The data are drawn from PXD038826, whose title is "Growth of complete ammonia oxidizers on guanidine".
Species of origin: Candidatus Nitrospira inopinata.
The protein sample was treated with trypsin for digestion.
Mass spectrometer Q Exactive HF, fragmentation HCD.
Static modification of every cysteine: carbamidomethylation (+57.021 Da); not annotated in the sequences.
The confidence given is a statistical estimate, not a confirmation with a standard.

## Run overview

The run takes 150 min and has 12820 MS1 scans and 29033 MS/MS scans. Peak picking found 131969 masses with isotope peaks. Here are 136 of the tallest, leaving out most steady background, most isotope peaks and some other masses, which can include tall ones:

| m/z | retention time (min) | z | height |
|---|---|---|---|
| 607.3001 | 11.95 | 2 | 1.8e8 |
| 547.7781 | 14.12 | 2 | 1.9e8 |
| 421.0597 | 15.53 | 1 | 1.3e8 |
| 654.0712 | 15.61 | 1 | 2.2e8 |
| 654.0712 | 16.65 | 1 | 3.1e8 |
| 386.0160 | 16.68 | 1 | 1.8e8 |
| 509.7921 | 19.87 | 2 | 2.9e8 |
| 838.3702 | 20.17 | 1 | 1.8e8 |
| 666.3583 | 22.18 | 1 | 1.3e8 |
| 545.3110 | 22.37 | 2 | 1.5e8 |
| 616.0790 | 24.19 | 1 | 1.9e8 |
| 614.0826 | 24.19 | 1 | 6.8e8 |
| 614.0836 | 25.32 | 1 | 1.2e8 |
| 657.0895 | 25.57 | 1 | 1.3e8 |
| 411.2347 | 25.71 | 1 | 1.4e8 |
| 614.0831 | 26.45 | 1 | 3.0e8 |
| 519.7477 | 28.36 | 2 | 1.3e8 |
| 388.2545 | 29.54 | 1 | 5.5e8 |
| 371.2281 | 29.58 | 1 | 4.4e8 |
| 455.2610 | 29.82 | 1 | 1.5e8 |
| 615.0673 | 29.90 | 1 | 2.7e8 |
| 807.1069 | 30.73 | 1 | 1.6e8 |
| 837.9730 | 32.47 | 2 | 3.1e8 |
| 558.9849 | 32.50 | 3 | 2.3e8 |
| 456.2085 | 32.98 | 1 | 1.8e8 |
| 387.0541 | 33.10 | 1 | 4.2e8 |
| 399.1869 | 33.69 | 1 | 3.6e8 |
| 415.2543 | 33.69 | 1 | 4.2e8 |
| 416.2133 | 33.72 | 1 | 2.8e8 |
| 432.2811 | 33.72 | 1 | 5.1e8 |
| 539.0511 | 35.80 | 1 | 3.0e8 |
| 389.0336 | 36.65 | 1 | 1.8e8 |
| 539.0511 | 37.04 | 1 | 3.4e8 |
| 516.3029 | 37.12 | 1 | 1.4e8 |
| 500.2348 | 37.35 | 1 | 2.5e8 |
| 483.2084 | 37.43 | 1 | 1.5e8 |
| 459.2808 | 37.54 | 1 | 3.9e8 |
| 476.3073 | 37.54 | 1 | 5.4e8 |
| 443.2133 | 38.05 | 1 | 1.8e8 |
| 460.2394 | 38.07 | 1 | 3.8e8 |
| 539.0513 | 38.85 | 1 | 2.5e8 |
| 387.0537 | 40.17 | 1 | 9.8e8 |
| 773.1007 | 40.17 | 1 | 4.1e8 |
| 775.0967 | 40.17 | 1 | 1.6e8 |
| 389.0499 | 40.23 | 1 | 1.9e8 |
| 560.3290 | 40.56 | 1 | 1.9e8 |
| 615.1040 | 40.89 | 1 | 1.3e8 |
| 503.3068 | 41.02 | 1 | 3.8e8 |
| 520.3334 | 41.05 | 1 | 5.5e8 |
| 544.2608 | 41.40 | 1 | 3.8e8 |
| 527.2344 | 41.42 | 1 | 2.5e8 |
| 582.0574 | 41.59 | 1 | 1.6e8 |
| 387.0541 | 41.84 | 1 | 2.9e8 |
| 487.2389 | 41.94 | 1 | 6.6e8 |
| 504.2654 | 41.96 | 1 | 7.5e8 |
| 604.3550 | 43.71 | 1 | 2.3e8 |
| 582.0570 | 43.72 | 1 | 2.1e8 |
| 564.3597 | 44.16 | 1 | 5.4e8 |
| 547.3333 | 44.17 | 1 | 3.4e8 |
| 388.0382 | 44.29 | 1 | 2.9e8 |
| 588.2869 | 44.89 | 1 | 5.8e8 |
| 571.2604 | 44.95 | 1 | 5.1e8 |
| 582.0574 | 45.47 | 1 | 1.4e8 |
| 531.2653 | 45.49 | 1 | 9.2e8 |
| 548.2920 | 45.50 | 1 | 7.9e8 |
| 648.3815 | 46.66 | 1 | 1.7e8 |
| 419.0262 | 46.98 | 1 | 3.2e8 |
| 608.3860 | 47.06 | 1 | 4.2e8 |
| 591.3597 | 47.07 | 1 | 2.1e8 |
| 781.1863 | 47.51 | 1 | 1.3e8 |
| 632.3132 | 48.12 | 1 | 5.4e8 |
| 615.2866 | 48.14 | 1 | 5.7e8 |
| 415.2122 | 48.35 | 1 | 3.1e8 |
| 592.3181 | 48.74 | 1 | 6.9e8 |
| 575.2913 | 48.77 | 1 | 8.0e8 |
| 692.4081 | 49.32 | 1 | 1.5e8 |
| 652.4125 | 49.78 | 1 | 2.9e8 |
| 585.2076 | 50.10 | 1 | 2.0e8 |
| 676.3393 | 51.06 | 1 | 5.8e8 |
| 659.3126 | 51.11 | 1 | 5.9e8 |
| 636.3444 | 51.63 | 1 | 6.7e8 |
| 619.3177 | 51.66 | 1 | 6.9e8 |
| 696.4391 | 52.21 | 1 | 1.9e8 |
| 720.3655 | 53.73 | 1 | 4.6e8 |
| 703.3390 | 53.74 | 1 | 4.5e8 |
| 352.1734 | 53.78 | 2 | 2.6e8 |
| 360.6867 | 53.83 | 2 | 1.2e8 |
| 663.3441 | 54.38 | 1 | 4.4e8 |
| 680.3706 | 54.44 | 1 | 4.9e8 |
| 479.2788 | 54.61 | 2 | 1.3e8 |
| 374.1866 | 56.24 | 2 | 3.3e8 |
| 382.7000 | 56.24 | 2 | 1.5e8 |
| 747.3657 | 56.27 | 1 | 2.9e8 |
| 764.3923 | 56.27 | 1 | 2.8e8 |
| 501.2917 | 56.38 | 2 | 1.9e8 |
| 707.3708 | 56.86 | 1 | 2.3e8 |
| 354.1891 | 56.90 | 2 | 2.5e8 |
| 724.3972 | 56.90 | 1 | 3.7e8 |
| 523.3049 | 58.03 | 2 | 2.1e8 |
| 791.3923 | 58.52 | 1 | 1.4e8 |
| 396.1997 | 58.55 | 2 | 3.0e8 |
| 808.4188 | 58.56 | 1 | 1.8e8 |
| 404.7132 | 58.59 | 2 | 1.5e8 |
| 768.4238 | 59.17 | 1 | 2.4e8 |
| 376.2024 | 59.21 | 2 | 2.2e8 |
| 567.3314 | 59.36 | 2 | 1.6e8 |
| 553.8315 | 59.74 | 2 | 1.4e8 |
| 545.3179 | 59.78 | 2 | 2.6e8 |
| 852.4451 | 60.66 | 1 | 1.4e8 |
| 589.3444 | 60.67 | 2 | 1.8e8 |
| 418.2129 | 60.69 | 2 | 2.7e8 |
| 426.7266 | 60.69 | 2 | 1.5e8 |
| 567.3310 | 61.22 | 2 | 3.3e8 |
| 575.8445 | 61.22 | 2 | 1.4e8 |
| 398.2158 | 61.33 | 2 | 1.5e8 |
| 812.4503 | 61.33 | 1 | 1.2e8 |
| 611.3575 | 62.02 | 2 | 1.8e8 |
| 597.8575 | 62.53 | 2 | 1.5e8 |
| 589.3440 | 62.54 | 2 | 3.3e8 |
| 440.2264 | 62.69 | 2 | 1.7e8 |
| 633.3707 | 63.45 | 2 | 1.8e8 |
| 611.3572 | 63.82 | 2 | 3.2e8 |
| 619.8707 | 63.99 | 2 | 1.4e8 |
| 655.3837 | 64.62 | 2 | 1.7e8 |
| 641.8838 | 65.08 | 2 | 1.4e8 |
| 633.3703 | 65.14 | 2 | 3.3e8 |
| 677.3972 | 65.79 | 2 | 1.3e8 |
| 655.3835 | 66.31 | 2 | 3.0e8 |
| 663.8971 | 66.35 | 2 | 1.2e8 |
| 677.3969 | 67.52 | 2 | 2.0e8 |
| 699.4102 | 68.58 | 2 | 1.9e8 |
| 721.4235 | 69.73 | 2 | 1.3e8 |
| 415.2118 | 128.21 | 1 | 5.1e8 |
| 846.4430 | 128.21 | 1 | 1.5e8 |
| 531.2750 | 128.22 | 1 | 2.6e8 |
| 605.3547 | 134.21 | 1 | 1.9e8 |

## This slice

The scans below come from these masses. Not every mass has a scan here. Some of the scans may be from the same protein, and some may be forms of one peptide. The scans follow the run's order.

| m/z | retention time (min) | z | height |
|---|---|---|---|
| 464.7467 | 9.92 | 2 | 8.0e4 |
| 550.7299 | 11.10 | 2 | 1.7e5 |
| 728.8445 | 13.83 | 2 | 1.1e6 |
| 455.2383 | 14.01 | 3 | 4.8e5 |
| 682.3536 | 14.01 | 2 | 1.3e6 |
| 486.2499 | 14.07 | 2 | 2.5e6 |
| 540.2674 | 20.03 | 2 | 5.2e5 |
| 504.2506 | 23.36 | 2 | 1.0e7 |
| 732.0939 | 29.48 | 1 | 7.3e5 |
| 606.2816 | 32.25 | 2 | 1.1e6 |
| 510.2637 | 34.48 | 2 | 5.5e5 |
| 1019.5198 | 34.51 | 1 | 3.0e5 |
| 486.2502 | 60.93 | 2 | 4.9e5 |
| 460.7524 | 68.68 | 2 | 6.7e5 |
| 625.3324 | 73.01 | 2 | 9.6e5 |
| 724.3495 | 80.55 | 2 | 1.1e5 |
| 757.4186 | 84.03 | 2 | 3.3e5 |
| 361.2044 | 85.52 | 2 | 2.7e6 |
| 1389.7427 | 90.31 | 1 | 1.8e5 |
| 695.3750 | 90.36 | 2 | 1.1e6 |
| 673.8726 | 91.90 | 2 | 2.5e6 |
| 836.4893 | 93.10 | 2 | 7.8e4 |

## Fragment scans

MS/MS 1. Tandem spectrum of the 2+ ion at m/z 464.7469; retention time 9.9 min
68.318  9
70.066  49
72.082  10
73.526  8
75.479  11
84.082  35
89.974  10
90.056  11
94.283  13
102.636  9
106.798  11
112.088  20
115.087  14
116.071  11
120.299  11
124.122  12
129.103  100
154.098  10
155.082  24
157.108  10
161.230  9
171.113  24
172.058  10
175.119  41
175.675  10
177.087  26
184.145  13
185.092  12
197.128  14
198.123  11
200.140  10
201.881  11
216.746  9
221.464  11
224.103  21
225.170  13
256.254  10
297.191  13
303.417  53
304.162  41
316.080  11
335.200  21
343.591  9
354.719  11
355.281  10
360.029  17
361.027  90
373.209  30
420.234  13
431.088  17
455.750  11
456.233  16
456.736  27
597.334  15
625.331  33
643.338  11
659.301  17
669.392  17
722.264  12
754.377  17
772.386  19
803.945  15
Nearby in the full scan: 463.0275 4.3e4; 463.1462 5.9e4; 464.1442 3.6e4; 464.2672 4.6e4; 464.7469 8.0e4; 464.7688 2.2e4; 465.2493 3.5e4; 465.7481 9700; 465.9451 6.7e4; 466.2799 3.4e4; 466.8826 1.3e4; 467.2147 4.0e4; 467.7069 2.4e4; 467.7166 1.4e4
Fragment ions:
  70.066 imm P
  175.119 y1
  304.162 y2
  625.331 b5
  112.088 imm R-17
  772.386 y6
  754.377 b6
  659.301 y5
  456.233 precursor-17^2
  597.334 a5
  157.108 y1-18
Best candidate: RLPEEER
Conf.: high, 90%

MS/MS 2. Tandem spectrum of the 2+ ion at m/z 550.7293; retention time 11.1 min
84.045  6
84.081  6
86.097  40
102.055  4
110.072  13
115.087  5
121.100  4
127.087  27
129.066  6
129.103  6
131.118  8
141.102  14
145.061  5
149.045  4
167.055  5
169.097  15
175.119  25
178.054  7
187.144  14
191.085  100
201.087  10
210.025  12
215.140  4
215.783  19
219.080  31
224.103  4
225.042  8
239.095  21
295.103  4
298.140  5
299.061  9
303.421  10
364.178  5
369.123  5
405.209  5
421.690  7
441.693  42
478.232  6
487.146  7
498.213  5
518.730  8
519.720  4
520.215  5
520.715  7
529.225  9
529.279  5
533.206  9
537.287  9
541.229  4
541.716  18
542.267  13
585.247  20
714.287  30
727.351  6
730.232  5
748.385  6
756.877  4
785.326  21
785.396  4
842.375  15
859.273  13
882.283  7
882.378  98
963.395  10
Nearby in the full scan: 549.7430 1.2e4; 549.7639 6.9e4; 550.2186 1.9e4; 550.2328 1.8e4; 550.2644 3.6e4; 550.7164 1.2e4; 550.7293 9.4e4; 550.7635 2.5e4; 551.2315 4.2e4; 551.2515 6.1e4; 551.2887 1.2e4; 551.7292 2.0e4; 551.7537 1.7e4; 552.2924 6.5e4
Fragment ions:
  191.085 a2
  882.378 y7
  441.693 y7^2
  219.080 b2
  714.287 y5
  175.119 y1
  785.326 y6
  585.247 y4
  169.097 internal AP
  141.102 internal AP-28
  201.087 internal AE
  518.730 precursor-64^2
  84.045 imm E-18
  298.140 internal PAE
  498.213 y3
  102.055 imm E
Best candidate: M[+15.9949]APAESYCR
Conf.: very high, 99%

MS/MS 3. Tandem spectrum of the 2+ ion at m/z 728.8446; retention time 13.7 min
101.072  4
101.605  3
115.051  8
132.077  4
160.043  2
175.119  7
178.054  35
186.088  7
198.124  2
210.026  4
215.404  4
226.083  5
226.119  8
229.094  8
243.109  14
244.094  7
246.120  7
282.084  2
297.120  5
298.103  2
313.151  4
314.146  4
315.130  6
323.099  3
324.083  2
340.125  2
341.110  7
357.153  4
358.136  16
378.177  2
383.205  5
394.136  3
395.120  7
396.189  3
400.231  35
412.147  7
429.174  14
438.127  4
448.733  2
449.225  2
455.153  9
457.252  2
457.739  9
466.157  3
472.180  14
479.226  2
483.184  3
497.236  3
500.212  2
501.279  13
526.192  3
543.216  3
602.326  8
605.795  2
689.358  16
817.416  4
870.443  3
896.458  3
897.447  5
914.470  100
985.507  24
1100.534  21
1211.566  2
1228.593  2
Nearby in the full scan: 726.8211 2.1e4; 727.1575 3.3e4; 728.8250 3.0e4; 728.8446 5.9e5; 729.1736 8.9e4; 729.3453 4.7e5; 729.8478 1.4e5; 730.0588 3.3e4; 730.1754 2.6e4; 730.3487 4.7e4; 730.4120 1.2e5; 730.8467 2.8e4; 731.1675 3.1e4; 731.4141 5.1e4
Fragment ions:
  914.470 y8
  400.231 y3
  985.507 y9
  1100.534 y10
  689.358 y6
  358.136 internal NQD
  429.174 internal NQDA
  472.180 b4
  243.109 internal NQ
  501.279 y4
  457.739 y8^2
  455.153 b4-17
  229.094 b2
  115.051 b1
  602.326 y5
  226.119 internal PQ
  175.119 y1
  244.094 internal QD
  315.130 internal QDA
  897.447 y8-17
  383.205 y3-17
  817.416 y7
  313.151 internal PQS
  357.153 b3
  101.072 imm Q
  526.192 b5-17
  543.216 b5
  896.458 y8-18
  340.125 b3-17
  449.225 y8-17^2
  605.795 y11-18^2
  1228.593 y11
  1211.566 y11-17
  198.124 internal PQ-28
  448.733 y8-18^2
Best candidate: [+43.0058]-ANQDAPQSTTPQR
Conf.: moderate, 75%

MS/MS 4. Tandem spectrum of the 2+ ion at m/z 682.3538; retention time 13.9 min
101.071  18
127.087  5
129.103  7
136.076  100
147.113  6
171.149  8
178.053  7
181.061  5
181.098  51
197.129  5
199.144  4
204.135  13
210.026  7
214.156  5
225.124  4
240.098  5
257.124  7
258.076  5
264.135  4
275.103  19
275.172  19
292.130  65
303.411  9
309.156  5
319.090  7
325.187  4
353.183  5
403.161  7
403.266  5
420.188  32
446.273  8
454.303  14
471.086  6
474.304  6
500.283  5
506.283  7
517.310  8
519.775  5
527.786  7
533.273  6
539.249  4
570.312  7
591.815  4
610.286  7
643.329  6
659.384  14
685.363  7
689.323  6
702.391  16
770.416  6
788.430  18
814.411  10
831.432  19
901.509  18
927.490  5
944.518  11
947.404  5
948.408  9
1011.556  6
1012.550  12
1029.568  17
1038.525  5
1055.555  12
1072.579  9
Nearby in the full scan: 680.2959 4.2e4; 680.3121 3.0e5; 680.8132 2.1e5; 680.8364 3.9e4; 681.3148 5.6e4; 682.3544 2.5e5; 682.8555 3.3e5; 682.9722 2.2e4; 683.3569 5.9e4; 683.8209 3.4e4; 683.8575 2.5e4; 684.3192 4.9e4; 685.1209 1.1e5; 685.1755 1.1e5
Fragment ions:
  136.076 imm Y
  292.130 b2
  420.188 b3
  275.103 b2-17
  275.172 y3
  831.432 y8
  101.071 imm Q
  702.391 y7
  204.135 y2
  1055.555 y10-17
  944.518 y9
  814.411 y8-17
  1072.579 y10
  517.310 y5
  446.273 y4
  685.363 y7-17
  257.124 internal QQ
  527.786 y10-18^2
  129.103 y1-18
  403.161 b3-17
  533.273 b4
  147.113 y1
  500.283 y5-17
  927.490 y9-17
  264.135 a2
  591.815 y11-18^2
Best candidate: YQQIEGQAK[+43.0058]AGK
Conf.: high, 90%

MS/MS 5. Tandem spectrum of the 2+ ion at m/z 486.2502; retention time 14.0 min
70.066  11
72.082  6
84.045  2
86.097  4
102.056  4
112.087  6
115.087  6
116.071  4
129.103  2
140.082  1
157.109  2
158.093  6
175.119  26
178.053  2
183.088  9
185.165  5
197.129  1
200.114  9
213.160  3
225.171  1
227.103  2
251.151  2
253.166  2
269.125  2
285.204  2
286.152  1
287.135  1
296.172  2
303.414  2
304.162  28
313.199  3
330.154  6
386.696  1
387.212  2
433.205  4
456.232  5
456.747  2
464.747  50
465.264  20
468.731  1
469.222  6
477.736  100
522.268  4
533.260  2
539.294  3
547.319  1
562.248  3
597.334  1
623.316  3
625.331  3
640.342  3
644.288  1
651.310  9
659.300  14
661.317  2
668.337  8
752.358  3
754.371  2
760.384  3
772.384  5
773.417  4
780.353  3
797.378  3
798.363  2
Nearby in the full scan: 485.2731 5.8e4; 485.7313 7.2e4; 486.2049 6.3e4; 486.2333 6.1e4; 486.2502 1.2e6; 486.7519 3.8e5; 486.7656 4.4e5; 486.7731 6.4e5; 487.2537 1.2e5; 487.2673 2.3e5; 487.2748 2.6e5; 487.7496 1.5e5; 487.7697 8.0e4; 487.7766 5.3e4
Relative to scan 1, this peptide measures about 43.01 Da heavier. Shared peaks include that scan's y1, y2, y5 and y6. Shifted by that mass: that scan's b5 to 668.337, b6 to 797.378.
Fragment ions:
  477.736 precursor-17^2
  304.162 y2
  175.119 y1
  659.300 y5
  70.066 imm P
  200.114 b1
  651.310 b5-17
  668.337 b5
  330.154 y5^2
  112.087 imm R-17
  158.093 y1-17
  772.384 y6
  86.097 imm L/I
  433.205 y3
  102.056 imm E
  522.268 b4-17
  780.353 b6-17
  539.294 b4
  640.342 a5
  797.378 b6
  313.199 b2
  562.248 y4
  157.109 y1-18
  296.172 b2-17
  227.103 internal PE
  285.204 a2
  84.045 imm E-18
  754.371 y6-18
  286.152 y2-18
  287.135 y2-17
  386.696 y6^2
Best candidate: [+43.0058]-RLPEEER
Conf.: high, 90%

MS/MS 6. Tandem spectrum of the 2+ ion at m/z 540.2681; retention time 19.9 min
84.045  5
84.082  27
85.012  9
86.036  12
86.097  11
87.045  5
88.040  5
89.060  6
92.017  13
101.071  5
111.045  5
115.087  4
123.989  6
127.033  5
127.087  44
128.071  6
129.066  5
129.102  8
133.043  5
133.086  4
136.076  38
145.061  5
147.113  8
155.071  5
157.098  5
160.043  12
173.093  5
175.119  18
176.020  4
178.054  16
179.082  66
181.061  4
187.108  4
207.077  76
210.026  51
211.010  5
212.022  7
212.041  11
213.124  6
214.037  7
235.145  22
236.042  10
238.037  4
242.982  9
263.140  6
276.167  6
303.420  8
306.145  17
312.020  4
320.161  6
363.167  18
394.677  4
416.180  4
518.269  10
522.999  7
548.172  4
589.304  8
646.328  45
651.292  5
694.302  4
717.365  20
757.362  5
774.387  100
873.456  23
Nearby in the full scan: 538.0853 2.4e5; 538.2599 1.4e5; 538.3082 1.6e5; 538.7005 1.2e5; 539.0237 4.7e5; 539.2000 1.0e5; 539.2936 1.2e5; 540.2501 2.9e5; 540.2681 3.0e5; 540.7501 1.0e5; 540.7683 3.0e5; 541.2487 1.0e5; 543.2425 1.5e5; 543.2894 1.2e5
Fragment ions:
  774.387 y8
  207.077 b1
  179.082 a1
  646.328 y6
  136.076 imm Y
  873.456 y9
  717.365 y7
  363.167 b3
  175.119 y1
  306.145 b2
  518.269 y4
  129.102 internal VG-28
  589.304 y5
  276.167 y2
  157.098 internal VG
  757.362 y8-17
  101.071 imm Q
  129.066 internal GA
  84.045 imm Q-17
Best candidate: [+43.0058]-YVGAGANQTR
Conf.: high, 90%

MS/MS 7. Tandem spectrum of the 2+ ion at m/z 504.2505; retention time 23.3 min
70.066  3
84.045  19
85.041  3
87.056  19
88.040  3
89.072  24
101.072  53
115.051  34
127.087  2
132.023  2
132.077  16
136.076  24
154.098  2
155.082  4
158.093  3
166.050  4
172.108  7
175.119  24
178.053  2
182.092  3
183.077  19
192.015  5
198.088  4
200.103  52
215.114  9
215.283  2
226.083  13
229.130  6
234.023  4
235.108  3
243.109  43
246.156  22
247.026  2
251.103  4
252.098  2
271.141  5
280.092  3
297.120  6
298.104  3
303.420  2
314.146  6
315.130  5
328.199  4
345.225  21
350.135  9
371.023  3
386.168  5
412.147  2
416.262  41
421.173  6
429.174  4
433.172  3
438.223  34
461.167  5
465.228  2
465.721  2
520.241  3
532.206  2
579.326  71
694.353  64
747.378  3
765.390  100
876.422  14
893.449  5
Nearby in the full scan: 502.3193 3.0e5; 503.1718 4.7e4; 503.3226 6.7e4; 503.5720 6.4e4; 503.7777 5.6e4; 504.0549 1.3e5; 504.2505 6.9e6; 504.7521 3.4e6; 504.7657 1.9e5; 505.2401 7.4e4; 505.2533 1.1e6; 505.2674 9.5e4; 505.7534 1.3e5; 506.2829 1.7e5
Fragment ions:
  765.390 y7
  579.326 y5
  694.353 y6
  101.072 imm Q
  200.103 internal QA
  243.109 b2
  416.262 y4
  438.223 y8-18^2
  115.051 b1
  175.119 y1
  136.076 imm Y
  246.156 y2
  345.225 y3
  84.045 imm Q-17
  87.056 a1
  876.422 y8-17
  226.083 b2-17
  215.114 a2
  350.135 internal ADY
  172.108 internal QA-28
  229.130 y2-17
  421.173 internal ADYA
  297.120 b3-17
  314.146 b3
  315.130 internal QAD
  893.449 y8
  429.174 b4
  328.199 y3-17
  235.108 internal YA
  88.040 imm D
  747.378 y7-18
  158.093 y1-17
  412.147 b4-17
Best candidate: [+43.0058]-AQADYAVAR
Conf.: moderate, 80%

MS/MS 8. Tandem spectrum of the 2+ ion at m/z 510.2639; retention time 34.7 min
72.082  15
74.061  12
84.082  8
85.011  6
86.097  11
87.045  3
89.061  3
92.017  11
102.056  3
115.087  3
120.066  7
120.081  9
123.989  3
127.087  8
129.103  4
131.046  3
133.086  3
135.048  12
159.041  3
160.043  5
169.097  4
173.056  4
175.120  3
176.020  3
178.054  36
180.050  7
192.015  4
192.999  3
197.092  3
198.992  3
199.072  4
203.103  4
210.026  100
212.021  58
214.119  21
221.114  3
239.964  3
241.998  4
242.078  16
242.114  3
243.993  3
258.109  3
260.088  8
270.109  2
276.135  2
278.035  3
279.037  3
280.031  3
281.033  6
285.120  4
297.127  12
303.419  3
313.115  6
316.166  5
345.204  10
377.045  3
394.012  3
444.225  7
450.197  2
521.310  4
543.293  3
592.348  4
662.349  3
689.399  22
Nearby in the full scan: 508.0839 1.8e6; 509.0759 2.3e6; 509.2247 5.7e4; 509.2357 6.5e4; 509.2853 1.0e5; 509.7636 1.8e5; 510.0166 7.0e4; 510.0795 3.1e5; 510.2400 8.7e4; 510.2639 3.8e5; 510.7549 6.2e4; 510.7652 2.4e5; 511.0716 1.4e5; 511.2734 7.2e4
Fragment ions:
  689.399 y6
  242.078 b2-18
  72.082 imm V
  74.061 imm T
  345.204 y6^2
  120.081 imm F
  84.082 imm K-17
  260.088 b2
  313.115 b3-18
  129.103 y1-18
  521.310 y4
  592.348 y5
  131.046 a1
  159.041 b1
Best candidate: [+43.0058]-DTAPAFQVK
Conf.: high, 85%

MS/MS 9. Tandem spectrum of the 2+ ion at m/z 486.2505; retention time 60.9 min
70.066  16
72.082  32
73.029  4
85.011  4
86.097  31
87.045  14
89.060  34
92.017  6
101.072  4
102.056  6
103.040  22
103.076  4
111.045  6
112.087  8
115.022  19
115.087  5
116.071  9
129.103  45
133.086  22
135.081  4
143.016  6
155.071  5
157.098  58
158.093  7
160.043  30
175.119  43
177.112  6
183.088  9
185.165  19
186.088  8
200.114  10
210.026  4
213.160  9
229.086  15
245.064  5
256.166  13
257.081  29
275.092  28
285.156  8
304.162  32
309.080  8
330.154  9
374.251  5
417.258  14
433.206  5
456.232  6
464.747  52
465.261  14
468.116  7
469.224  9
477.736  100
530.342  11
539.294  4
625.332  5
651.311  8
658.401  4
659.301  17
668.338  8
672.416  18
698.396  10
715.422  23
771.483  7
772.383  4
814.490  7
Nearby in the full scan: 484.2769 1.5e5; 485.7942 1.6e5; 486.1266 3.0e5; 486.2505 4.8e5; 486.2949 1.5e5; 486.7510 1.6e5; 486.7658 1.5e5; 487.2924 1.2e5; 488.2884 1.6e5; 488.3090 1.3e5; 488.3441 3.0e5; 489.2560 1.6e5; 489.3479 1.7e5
The same precursor as scan 5, but 47 min later. Recurring here: scan 5's b4, b5, y1, y2, y3, y5, y5^2 and y6.
Fragment ions:
  477.736 precursor-17^2
  175.119 y1
  304.162 y2
  86.097 imm L/I
  659.301 y5
  70.066 imm P
  200.114 b1
  330.154 y5^2
  112.087 imm R-17
  668.338 b5
  651.311 b5-17
  158.093 y1-17
  102.056 imm E
  433.206 y3
  772.383 y6
  539.294 b4
Best candidate: [+43.0058]-RLPEEER
Conf.: high, 85%

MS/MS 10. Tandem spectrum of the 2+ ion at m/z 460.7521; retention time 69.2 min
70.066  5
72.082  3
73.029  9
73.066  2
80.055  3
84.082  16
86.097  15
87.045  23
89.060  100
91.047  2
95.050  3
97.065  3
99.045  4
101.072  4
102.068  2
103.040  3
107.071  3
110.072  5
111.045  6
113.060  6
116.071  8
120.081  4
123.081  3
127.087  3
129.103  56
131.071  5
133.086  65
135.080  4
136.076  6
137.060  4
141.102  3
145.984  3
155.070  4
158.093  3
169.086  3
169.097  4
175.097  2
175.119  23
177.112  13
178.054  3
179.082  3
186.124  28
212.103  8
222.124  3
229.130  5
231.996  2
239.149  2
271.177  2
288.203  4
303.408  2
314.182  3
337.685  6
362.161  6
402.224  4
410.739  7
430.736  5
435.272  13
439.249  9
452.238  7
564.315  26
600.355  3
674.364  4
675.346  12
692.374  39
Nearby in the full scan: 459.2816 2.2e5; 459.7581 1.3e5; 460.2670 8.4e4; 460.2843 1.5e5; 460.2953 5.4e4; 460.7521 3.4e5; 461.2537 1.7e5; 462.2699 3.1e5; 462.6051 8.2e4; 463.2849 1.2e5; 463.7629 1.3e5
Fragment ions:
  692.374 y5
  564.315 y4
  175.119 y1
  84.082 imm K-17
  86.097 imm L/I
  435.272 y3
  675.346 y5-17
  212.103 b2-17
  410.739 y6^2
  452.238 precursor-17^2
  337.685 y5-18^2
  229.130 b2
  288.203 y2
  402.224 y6-17^2
  120.081 imm F
  674.364 y5-18
  101.072 imm Q
  158.093 y1-17
  271.177 y2-17
Best candidate: [+43.0058]-GKQEFIR
Conf.: low, 60%
Could also be: GK[+43.0058]QEFIR (very low, 30%)

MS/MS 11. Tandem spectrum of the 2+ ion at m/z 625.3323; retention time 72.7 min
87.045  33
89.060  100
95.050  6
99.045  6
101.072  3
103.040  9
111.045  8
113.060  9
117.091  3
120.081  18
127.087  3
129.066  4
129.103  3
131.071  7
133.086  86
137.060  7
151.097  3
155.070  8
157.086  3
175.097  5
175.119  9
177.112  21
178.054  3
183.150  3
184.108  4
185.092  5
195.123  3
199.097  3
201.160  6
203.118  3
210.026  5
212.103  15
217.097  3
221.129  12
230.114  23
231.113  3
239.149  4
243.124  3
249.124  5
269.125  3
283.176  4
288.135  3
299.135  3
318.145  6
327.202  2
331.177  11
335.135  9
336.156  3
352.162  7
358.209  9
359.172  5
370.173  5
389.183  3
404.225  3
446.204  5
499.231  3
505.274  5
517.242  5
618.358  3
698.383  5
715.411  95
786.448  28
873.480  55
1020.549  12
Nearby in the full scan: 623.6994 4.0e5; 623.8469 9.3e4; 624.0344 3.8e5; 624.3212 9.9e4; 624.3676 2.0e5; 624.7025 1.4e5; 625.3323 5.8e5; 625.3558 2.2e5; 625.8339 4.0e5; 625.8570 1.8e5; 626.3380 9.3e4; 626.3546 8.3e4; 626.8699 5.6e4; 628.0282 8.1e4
Fragment ions:
  715.411 y6
  873.480 y8
  786.448 y7
  230.114 b3
  120.081 imm F
  212.103 b3-18
  221.129 internal TF-28
  1020.549 y9
  358.209 y6^2
  175.119 y1
  318.145 internal TFS-18
  249.124 internal TF
  505.274 y4
  698.383 y6-17
  517.242 b6-18
  359.172 b4-18
  446.204 b5-18
  129.066 b2
  101.072 a2
  618.358 y5
  404.225 y3
  231.113 internal TF-18
  336.156 internal TFS
Best candidate: GATFSAPLTTQR
Conf.: very high, 99%

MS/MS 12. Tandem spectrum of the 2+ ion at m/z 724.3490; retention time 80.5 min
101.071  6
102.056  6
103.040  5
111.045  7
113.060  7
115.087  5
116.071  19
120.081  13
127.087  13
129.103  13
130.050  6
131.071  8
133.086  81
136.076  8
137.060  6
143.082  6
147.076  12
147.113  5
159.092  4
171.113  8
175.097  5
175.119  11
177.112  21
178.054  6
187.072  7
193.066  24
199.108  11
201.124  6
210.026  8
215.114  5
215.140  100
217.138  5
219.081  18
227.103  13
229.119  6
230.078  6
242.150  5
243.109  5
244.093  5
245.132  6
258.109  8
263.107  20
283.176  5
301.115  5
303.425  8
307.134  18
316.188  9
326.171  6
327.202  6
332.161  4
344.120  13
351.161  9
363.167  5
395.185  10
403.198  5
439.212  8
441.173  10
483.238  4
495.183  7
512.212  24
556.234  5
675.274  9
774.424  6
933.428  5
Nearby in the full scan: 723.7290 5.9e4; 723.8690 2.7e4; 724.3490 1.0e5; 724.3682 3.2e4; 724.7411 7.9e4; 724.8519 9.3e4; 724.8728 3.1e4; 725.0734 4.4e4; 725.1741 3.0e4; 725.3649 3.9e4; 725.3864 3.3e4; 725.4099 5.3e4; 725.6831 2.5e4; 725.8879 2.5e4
Fragment ions:
  215.140 y2
  512.212 b5
  344.120 b3
  441.173 b4
  316.188 y3
  675.274 b6
  136.076 imm Y
  495.183 b5-17
  102.056 imm E
  230.078 b2
  403.198 internal PAYA
  159.092 imm W
  332.161 internal PAY
Best candidate: [+43.0058]-GENPAYASWLTPV
Conf.: high, 90%

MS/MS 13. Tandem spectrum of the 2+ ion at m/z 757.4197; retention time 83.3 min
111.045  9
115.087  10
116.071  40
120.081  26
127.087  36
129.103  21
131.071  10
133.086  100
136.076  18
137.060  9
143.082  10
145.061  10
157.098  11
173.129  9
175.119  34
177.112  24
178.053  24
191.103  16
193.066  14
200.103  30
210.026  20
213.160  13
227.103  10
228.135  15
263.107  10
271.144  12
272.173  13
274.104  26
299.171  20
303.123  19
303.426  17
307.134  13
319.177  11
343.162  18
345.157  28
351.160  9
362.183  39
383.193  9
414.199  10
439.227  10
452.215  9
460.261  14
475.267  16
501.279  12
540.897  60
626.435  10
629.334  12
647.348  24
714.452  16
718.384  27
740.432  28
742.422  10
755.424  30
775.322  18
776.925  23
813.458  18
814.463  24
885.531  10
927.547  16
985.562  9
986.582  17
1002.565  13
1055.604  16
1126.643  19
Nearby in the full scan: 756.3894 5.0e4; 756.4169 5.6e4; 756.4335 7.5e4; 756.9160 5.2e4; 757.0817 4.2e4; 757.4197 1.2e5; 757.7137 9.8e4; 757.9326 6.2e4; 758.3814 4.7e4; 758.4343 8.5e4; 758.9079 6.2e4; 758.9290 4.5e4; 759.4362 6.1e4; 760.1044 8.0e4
Fragment ions:
  175.119 y1
  274.104 b3
  814.463 y8+i
  813.458 y8
  501.279 y5
  629.334 y6
  742.422 y7
  145.061 b2
Best candidate: SGEIAQIALQGPATR selected as M+2
Conf.: high, 85%

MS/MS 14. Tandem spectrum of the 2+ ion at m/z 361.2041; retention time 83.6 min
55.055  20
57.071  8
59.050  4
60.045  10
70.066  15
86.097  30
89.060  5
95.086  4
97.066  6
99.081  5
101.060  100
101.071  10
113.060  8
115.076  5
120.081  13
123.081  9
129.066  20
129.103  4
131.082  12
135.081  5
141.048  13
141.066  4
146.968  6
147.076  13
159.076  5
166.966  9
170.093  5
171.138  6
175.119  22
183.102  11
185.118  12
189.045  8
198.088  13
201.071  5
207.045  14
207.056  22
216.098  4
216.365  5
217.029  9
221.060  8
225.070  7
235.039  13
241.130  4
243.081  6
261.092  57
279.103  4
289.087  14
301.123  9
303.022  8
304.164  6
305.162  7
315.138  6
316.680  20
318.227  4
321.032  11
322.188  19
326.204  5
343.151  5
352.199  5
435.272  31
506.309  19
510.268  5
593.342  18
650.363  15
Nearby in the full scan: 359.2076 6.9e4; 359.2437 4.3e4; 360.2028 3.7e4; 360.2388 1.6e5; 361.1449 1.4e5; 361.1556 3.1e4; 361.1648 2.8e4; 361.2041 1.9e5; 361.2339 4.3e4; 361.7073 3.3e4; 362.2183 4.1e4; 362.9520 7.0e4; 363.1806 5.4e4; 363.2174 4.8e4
Fragment ions:
  435.272 y3
  86.097 imm L/I
  175.119 y1
  316.680 y6-18^2
  129.066 b2
  322.188 y2
  506.309 y4
  593.342 y5
  650.363 y6
  120.081 imm F
  198.088 b3-18
  101.071 a2
  60.045 imm S
  305.162 y2-17
  352.199 precursor-18^2
  216.098 b3
Best candidate: AGSAIFR
Conf.: very high, 99%

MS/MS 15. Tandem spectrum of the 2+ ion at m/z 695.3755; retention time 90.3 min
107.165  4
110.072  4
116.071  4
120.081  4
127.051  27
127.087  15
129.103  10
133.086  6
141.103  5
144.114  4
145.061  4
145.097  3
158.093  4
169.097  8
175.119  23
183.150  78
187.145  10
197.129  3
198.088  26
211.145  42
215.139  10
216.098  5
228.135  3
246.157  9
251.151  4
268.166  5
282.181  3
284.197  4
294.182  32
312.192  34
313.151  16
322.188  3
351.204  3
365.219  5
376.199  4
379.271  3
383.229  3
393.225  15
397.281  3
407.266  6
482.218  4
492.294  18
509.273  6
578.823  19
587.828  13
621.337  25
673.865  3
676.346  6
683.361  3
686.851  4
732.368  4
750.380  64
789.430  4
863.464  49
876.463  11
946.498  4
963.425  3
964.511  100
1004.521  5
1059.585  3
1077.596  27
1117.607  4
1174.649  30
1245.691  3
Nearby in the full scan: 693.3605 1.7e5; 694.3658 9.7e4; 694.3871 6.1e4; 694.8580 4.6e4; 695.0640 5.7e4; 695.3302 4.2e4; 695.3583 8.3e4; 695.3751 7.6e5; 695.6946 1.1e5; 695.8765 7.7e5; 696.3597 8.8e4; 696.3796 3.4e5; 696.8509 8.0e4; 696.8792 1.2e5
Fragment ions:
  964.511 y8
  183.150 internal PL-28
  750.380 y6
  863.464 y7
  211.145 internal PL
  312.192 internal PLT
  294.182 internal PLT-18
  1174.649 y10
  1077.596 y9
  198.088 b2-18
  621.337 y5
  175.119 y1
  578.823 y10-18^2
  492.294 y4
  313.151 b3
  393.225 y3
  587.828 y10^2
  215.139 internal LT
  187.145 internal LT-28
  246.157 y2
  169.097 internal AP
  509.273 b5-18
  141.103 internal AP-28
  216.098 b2
  946.498 y8-18
  120.081 imm F
  145.061 b1
  376.199 y3-17
  732.368 y6-18
  158.093 y1-17
  383.229 internal APLT
  197.129 internal LT-18
  1059.585 y9-18
  683.361 internal PLTIEE
  1245.691 y11
  282.181 internal APL
Best candidate: [+43.0058]-TAPLTIEEVFAR
Conf.: high, 90%

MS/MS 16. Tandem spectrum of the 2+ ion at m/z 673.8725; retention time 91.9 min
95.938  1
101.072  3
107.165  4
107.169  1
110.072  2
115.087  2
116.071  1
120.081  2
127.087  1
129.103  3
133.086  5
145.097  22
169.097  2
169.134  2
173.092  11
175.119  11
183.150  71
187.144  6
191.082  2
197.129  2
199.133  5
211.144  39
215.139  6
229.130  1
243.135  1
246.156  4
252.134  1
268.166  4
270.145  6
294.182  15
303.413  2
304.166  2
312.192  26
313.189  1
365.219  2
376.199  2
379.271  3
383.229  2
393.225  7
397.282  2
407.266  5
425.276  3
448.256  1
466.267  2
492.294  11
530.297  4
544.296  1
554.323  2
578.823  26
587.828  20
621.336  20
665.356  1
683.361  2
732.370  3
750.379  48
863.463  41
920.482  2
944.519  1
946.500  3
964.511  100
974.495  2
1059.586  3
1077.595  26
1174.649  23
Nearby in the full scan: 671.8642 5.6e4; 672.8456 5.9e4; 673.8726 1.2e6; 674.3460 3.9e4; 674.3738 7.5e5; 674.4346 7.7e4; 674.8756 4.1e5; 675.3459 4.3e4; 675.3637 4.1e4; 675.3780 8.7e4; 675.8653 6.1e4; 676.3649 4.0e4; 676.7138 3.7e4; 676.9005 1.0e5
Compared with scan 15, the neutral mass is about 43.01 Da lighter. The peaks in common include scan 15's y4, y5, y6, y7, y8, y9, y10 and y10^2. Shifted by that mass: that scan's b2 to 173.092, b3 to 270.145.
Fragment ions:
  964.511 y8
  183.150 internal PL-28
  750.379 y6
  863.463 y7
  211.144 internal PL
  1077.595 y9
  312.192 internal PLT
  578.823 y10-18^2
  1174.649 y10
  145.097 a2
  587.828 y10^2
  621.336 y5
  294.182 internal PLT-18
  492.294 y4
  175.119 y1
  173.092 b2
  393.225 y3
  270.145 b3
  215.139 internal LT
  187.144 internal LT-28
  530.297 y9-18^2
  246.156 y2
  946.500 y8-18
  1059.586 y9-18
  425.276 internal PLTI
  732.370 y6-18
  376.199 y3-17
  197.129 internal LT-18
  466.267 b5-18
  120.081 imm F
  683.361 internal PLTIEE
  383.229 b4
  554.323 internal PLTIE
  169.097 internal AP
  365.219 b4-18
  229.130 y2-17
  665.356 precursor-17^2
  243.135 internal IE
  252.134 b3-18
Best candidate: TAPLTIEEVFAR
Conf.: very high, 99%

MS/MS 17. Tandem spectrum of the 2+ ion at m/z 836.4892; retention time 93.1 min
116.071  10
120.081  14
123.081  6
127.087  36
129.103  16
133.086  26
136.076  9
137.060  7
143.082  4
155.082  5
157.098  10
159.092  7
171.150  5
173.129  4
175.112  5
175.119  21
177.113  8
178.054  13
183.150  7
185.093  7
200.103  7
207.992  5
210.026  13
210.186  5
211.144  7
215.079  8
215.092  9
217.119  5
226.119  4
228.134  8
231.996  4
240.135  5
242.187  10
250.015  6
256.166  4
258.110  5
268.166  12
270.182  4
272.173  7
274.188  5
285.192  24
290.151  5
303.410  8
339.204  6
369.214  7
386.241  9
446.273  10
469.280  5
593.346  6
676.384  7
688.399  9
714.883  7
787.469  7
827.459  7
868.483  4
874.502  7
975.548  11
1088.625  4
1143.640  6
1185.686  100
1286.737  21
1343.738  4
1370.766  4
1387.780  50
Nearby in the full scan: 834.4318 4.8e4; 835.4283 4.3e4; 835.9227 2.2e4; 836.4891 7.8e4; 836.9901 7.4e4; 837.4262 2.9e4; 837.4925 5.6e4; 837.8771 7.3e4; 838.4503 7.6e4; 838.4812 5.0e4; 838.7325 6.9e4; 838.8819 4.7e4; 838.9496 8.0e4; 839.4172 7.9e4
Fragment ions:
  1185.686 y11
  1387.780 y13
  285.192 b2
  175.119 y1
  1286.737 y12
  129.103 a1
  268.166 b2-17
  975.548 y9
  157.098 b1
  446.273 y4
  386.241 b3
  688.399 y6
  874.502 y8
  183.150 internal PL-28
  787.469 y7
  369.214 b3-17
  211.144 internal PL
  593.346 y11^2
  469.280 b4-18
  1088.625 y10
  1370.766 y13-17
  868.483 b8-17
Best candidate: [+43.0058]-LKTTPLTSVLEGITR
Conf.: moderate, 70%
Could also be: LK[+43.0058]TTPLTSVLEGITR (very low, 15%)

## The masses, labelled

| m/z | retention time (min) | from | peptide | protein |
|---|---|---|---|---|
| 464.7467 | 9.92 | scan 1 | RLPEEER | cld |
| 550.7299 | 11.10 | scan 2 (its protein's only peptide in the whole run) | M[+15.9949]APAESYCR | porC (rests on one peptide) |
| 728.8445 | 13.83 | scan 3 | [+43.0058]-ANQDAPQSTTPQR (uncertain) | cld, if the peptide is right |
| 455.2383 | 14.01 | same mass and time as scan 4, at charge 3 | YQQIEGQAK[+43.0058]AGK | Putative Outer membrane efflux protein (A0A0S4KM01) |
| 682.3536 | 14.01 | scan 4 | YQQIEGQAK[+43.0058]AGK | Putative Outer membrane efflux protein (A0A0S4KM01) |
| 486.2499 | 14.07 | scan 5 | [+43.0058]-RLPEEER | cld |
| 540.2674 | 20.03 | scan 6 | [+43.0058]-YVGAGANQTR | SnoaL-like domain-containing protein (A0A0S4KTU9) |
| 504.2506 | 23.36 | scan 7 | [+43.0058]-AQADYAVAR (uncertain) | Putative Outer membrane efflux protein (A0A0S4KM01), if the peptide is right |
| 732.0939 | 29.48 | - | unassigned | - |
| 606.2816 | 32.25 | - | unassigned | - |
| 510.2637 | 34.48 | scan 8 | [+43.0058]-DTAPAFQVK | Outer membrane protein beta-barrel domain-containing protein (A0A0S4KL83) |
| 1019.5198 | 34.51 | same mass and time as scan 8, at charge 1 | [+43.0058]-DTAPAFQVK | Outer membrane protein beta-barrel domain-containing protein (A0A0S4KL83) |
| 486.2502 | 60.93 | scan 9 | [+43.0058]-RLPEEER | cld |
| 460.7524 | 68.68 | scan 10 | [+43.0058]-GKQEFIR (site uncertain) | cld |
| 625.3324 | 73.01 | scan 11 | GATFSAPLTTQR | Outer membrane protein beta-barrel domain-containing protein (A0A0S4KL83) |
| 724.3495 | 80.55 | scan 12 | [+43.0058]-GENPAYASWLTPV | ilvE |
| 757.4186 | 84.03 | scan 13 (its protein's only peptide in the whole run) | SGEIAQIALQGPATR selected as M+2 | gcvT (rests on one peptide) |
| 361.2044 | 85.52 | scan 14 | AGSAIFR | ilvE |
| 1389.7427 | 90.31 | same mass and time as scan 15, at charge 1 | [+43.0058]-TAPLTIEEVFAR | Putative Outer membrane efflux protein (A0A0S4KM01) |
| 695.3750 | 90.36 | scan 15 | [+43.0058]-TAPLTIEEVFAR | Putative Outer membrane efflux protein (A0A0S4KM01) |
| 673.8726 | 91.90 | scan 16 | TAPLTIEEVFAR | Putative Outer membrane efflux protein (A0A0S4KM01) |
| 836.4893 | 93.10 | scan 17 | [+43.0058]-LKTTPLTSVLEGITR (site uncertain) | ilvE |

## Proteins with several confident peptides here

- Scans 1, 5, 9 and 10: 2 peptides of Chlorite dismutase (cld, A0A0S4KKY5, Candidatus Nitrospira). These scans cover residues 31-37 and 40-46 of its 240 residues. Scan 3 may belong here too.
- Scans 4, 15 and 16: 2 peptides of Putative Outer membrane efflux protein (NITINOP_0492, A0A0S4KM01, Candidatus Nitrospira). These scans cover residues 34-45 and 227-238 of its 517 residues. Scan 7 may belong here too.
- Scans 8 and 11: 2 peptides of Outer membrane protein beta-barrel domain-containing protein (NITINOP_0220, A0A0S4KL83, Candidatus Nitrospira). These scans cover residues 175-195 of its 264 residues.
- Scans 12, 14 and 17: 3 peptides of Branched-chain-amino-acid aminotransferase (ilvE, A0A0S4KZS2, Candidatus Nitrospira). These scans cover residues 46-52, 206-220 and 292-304 of its 304 residues.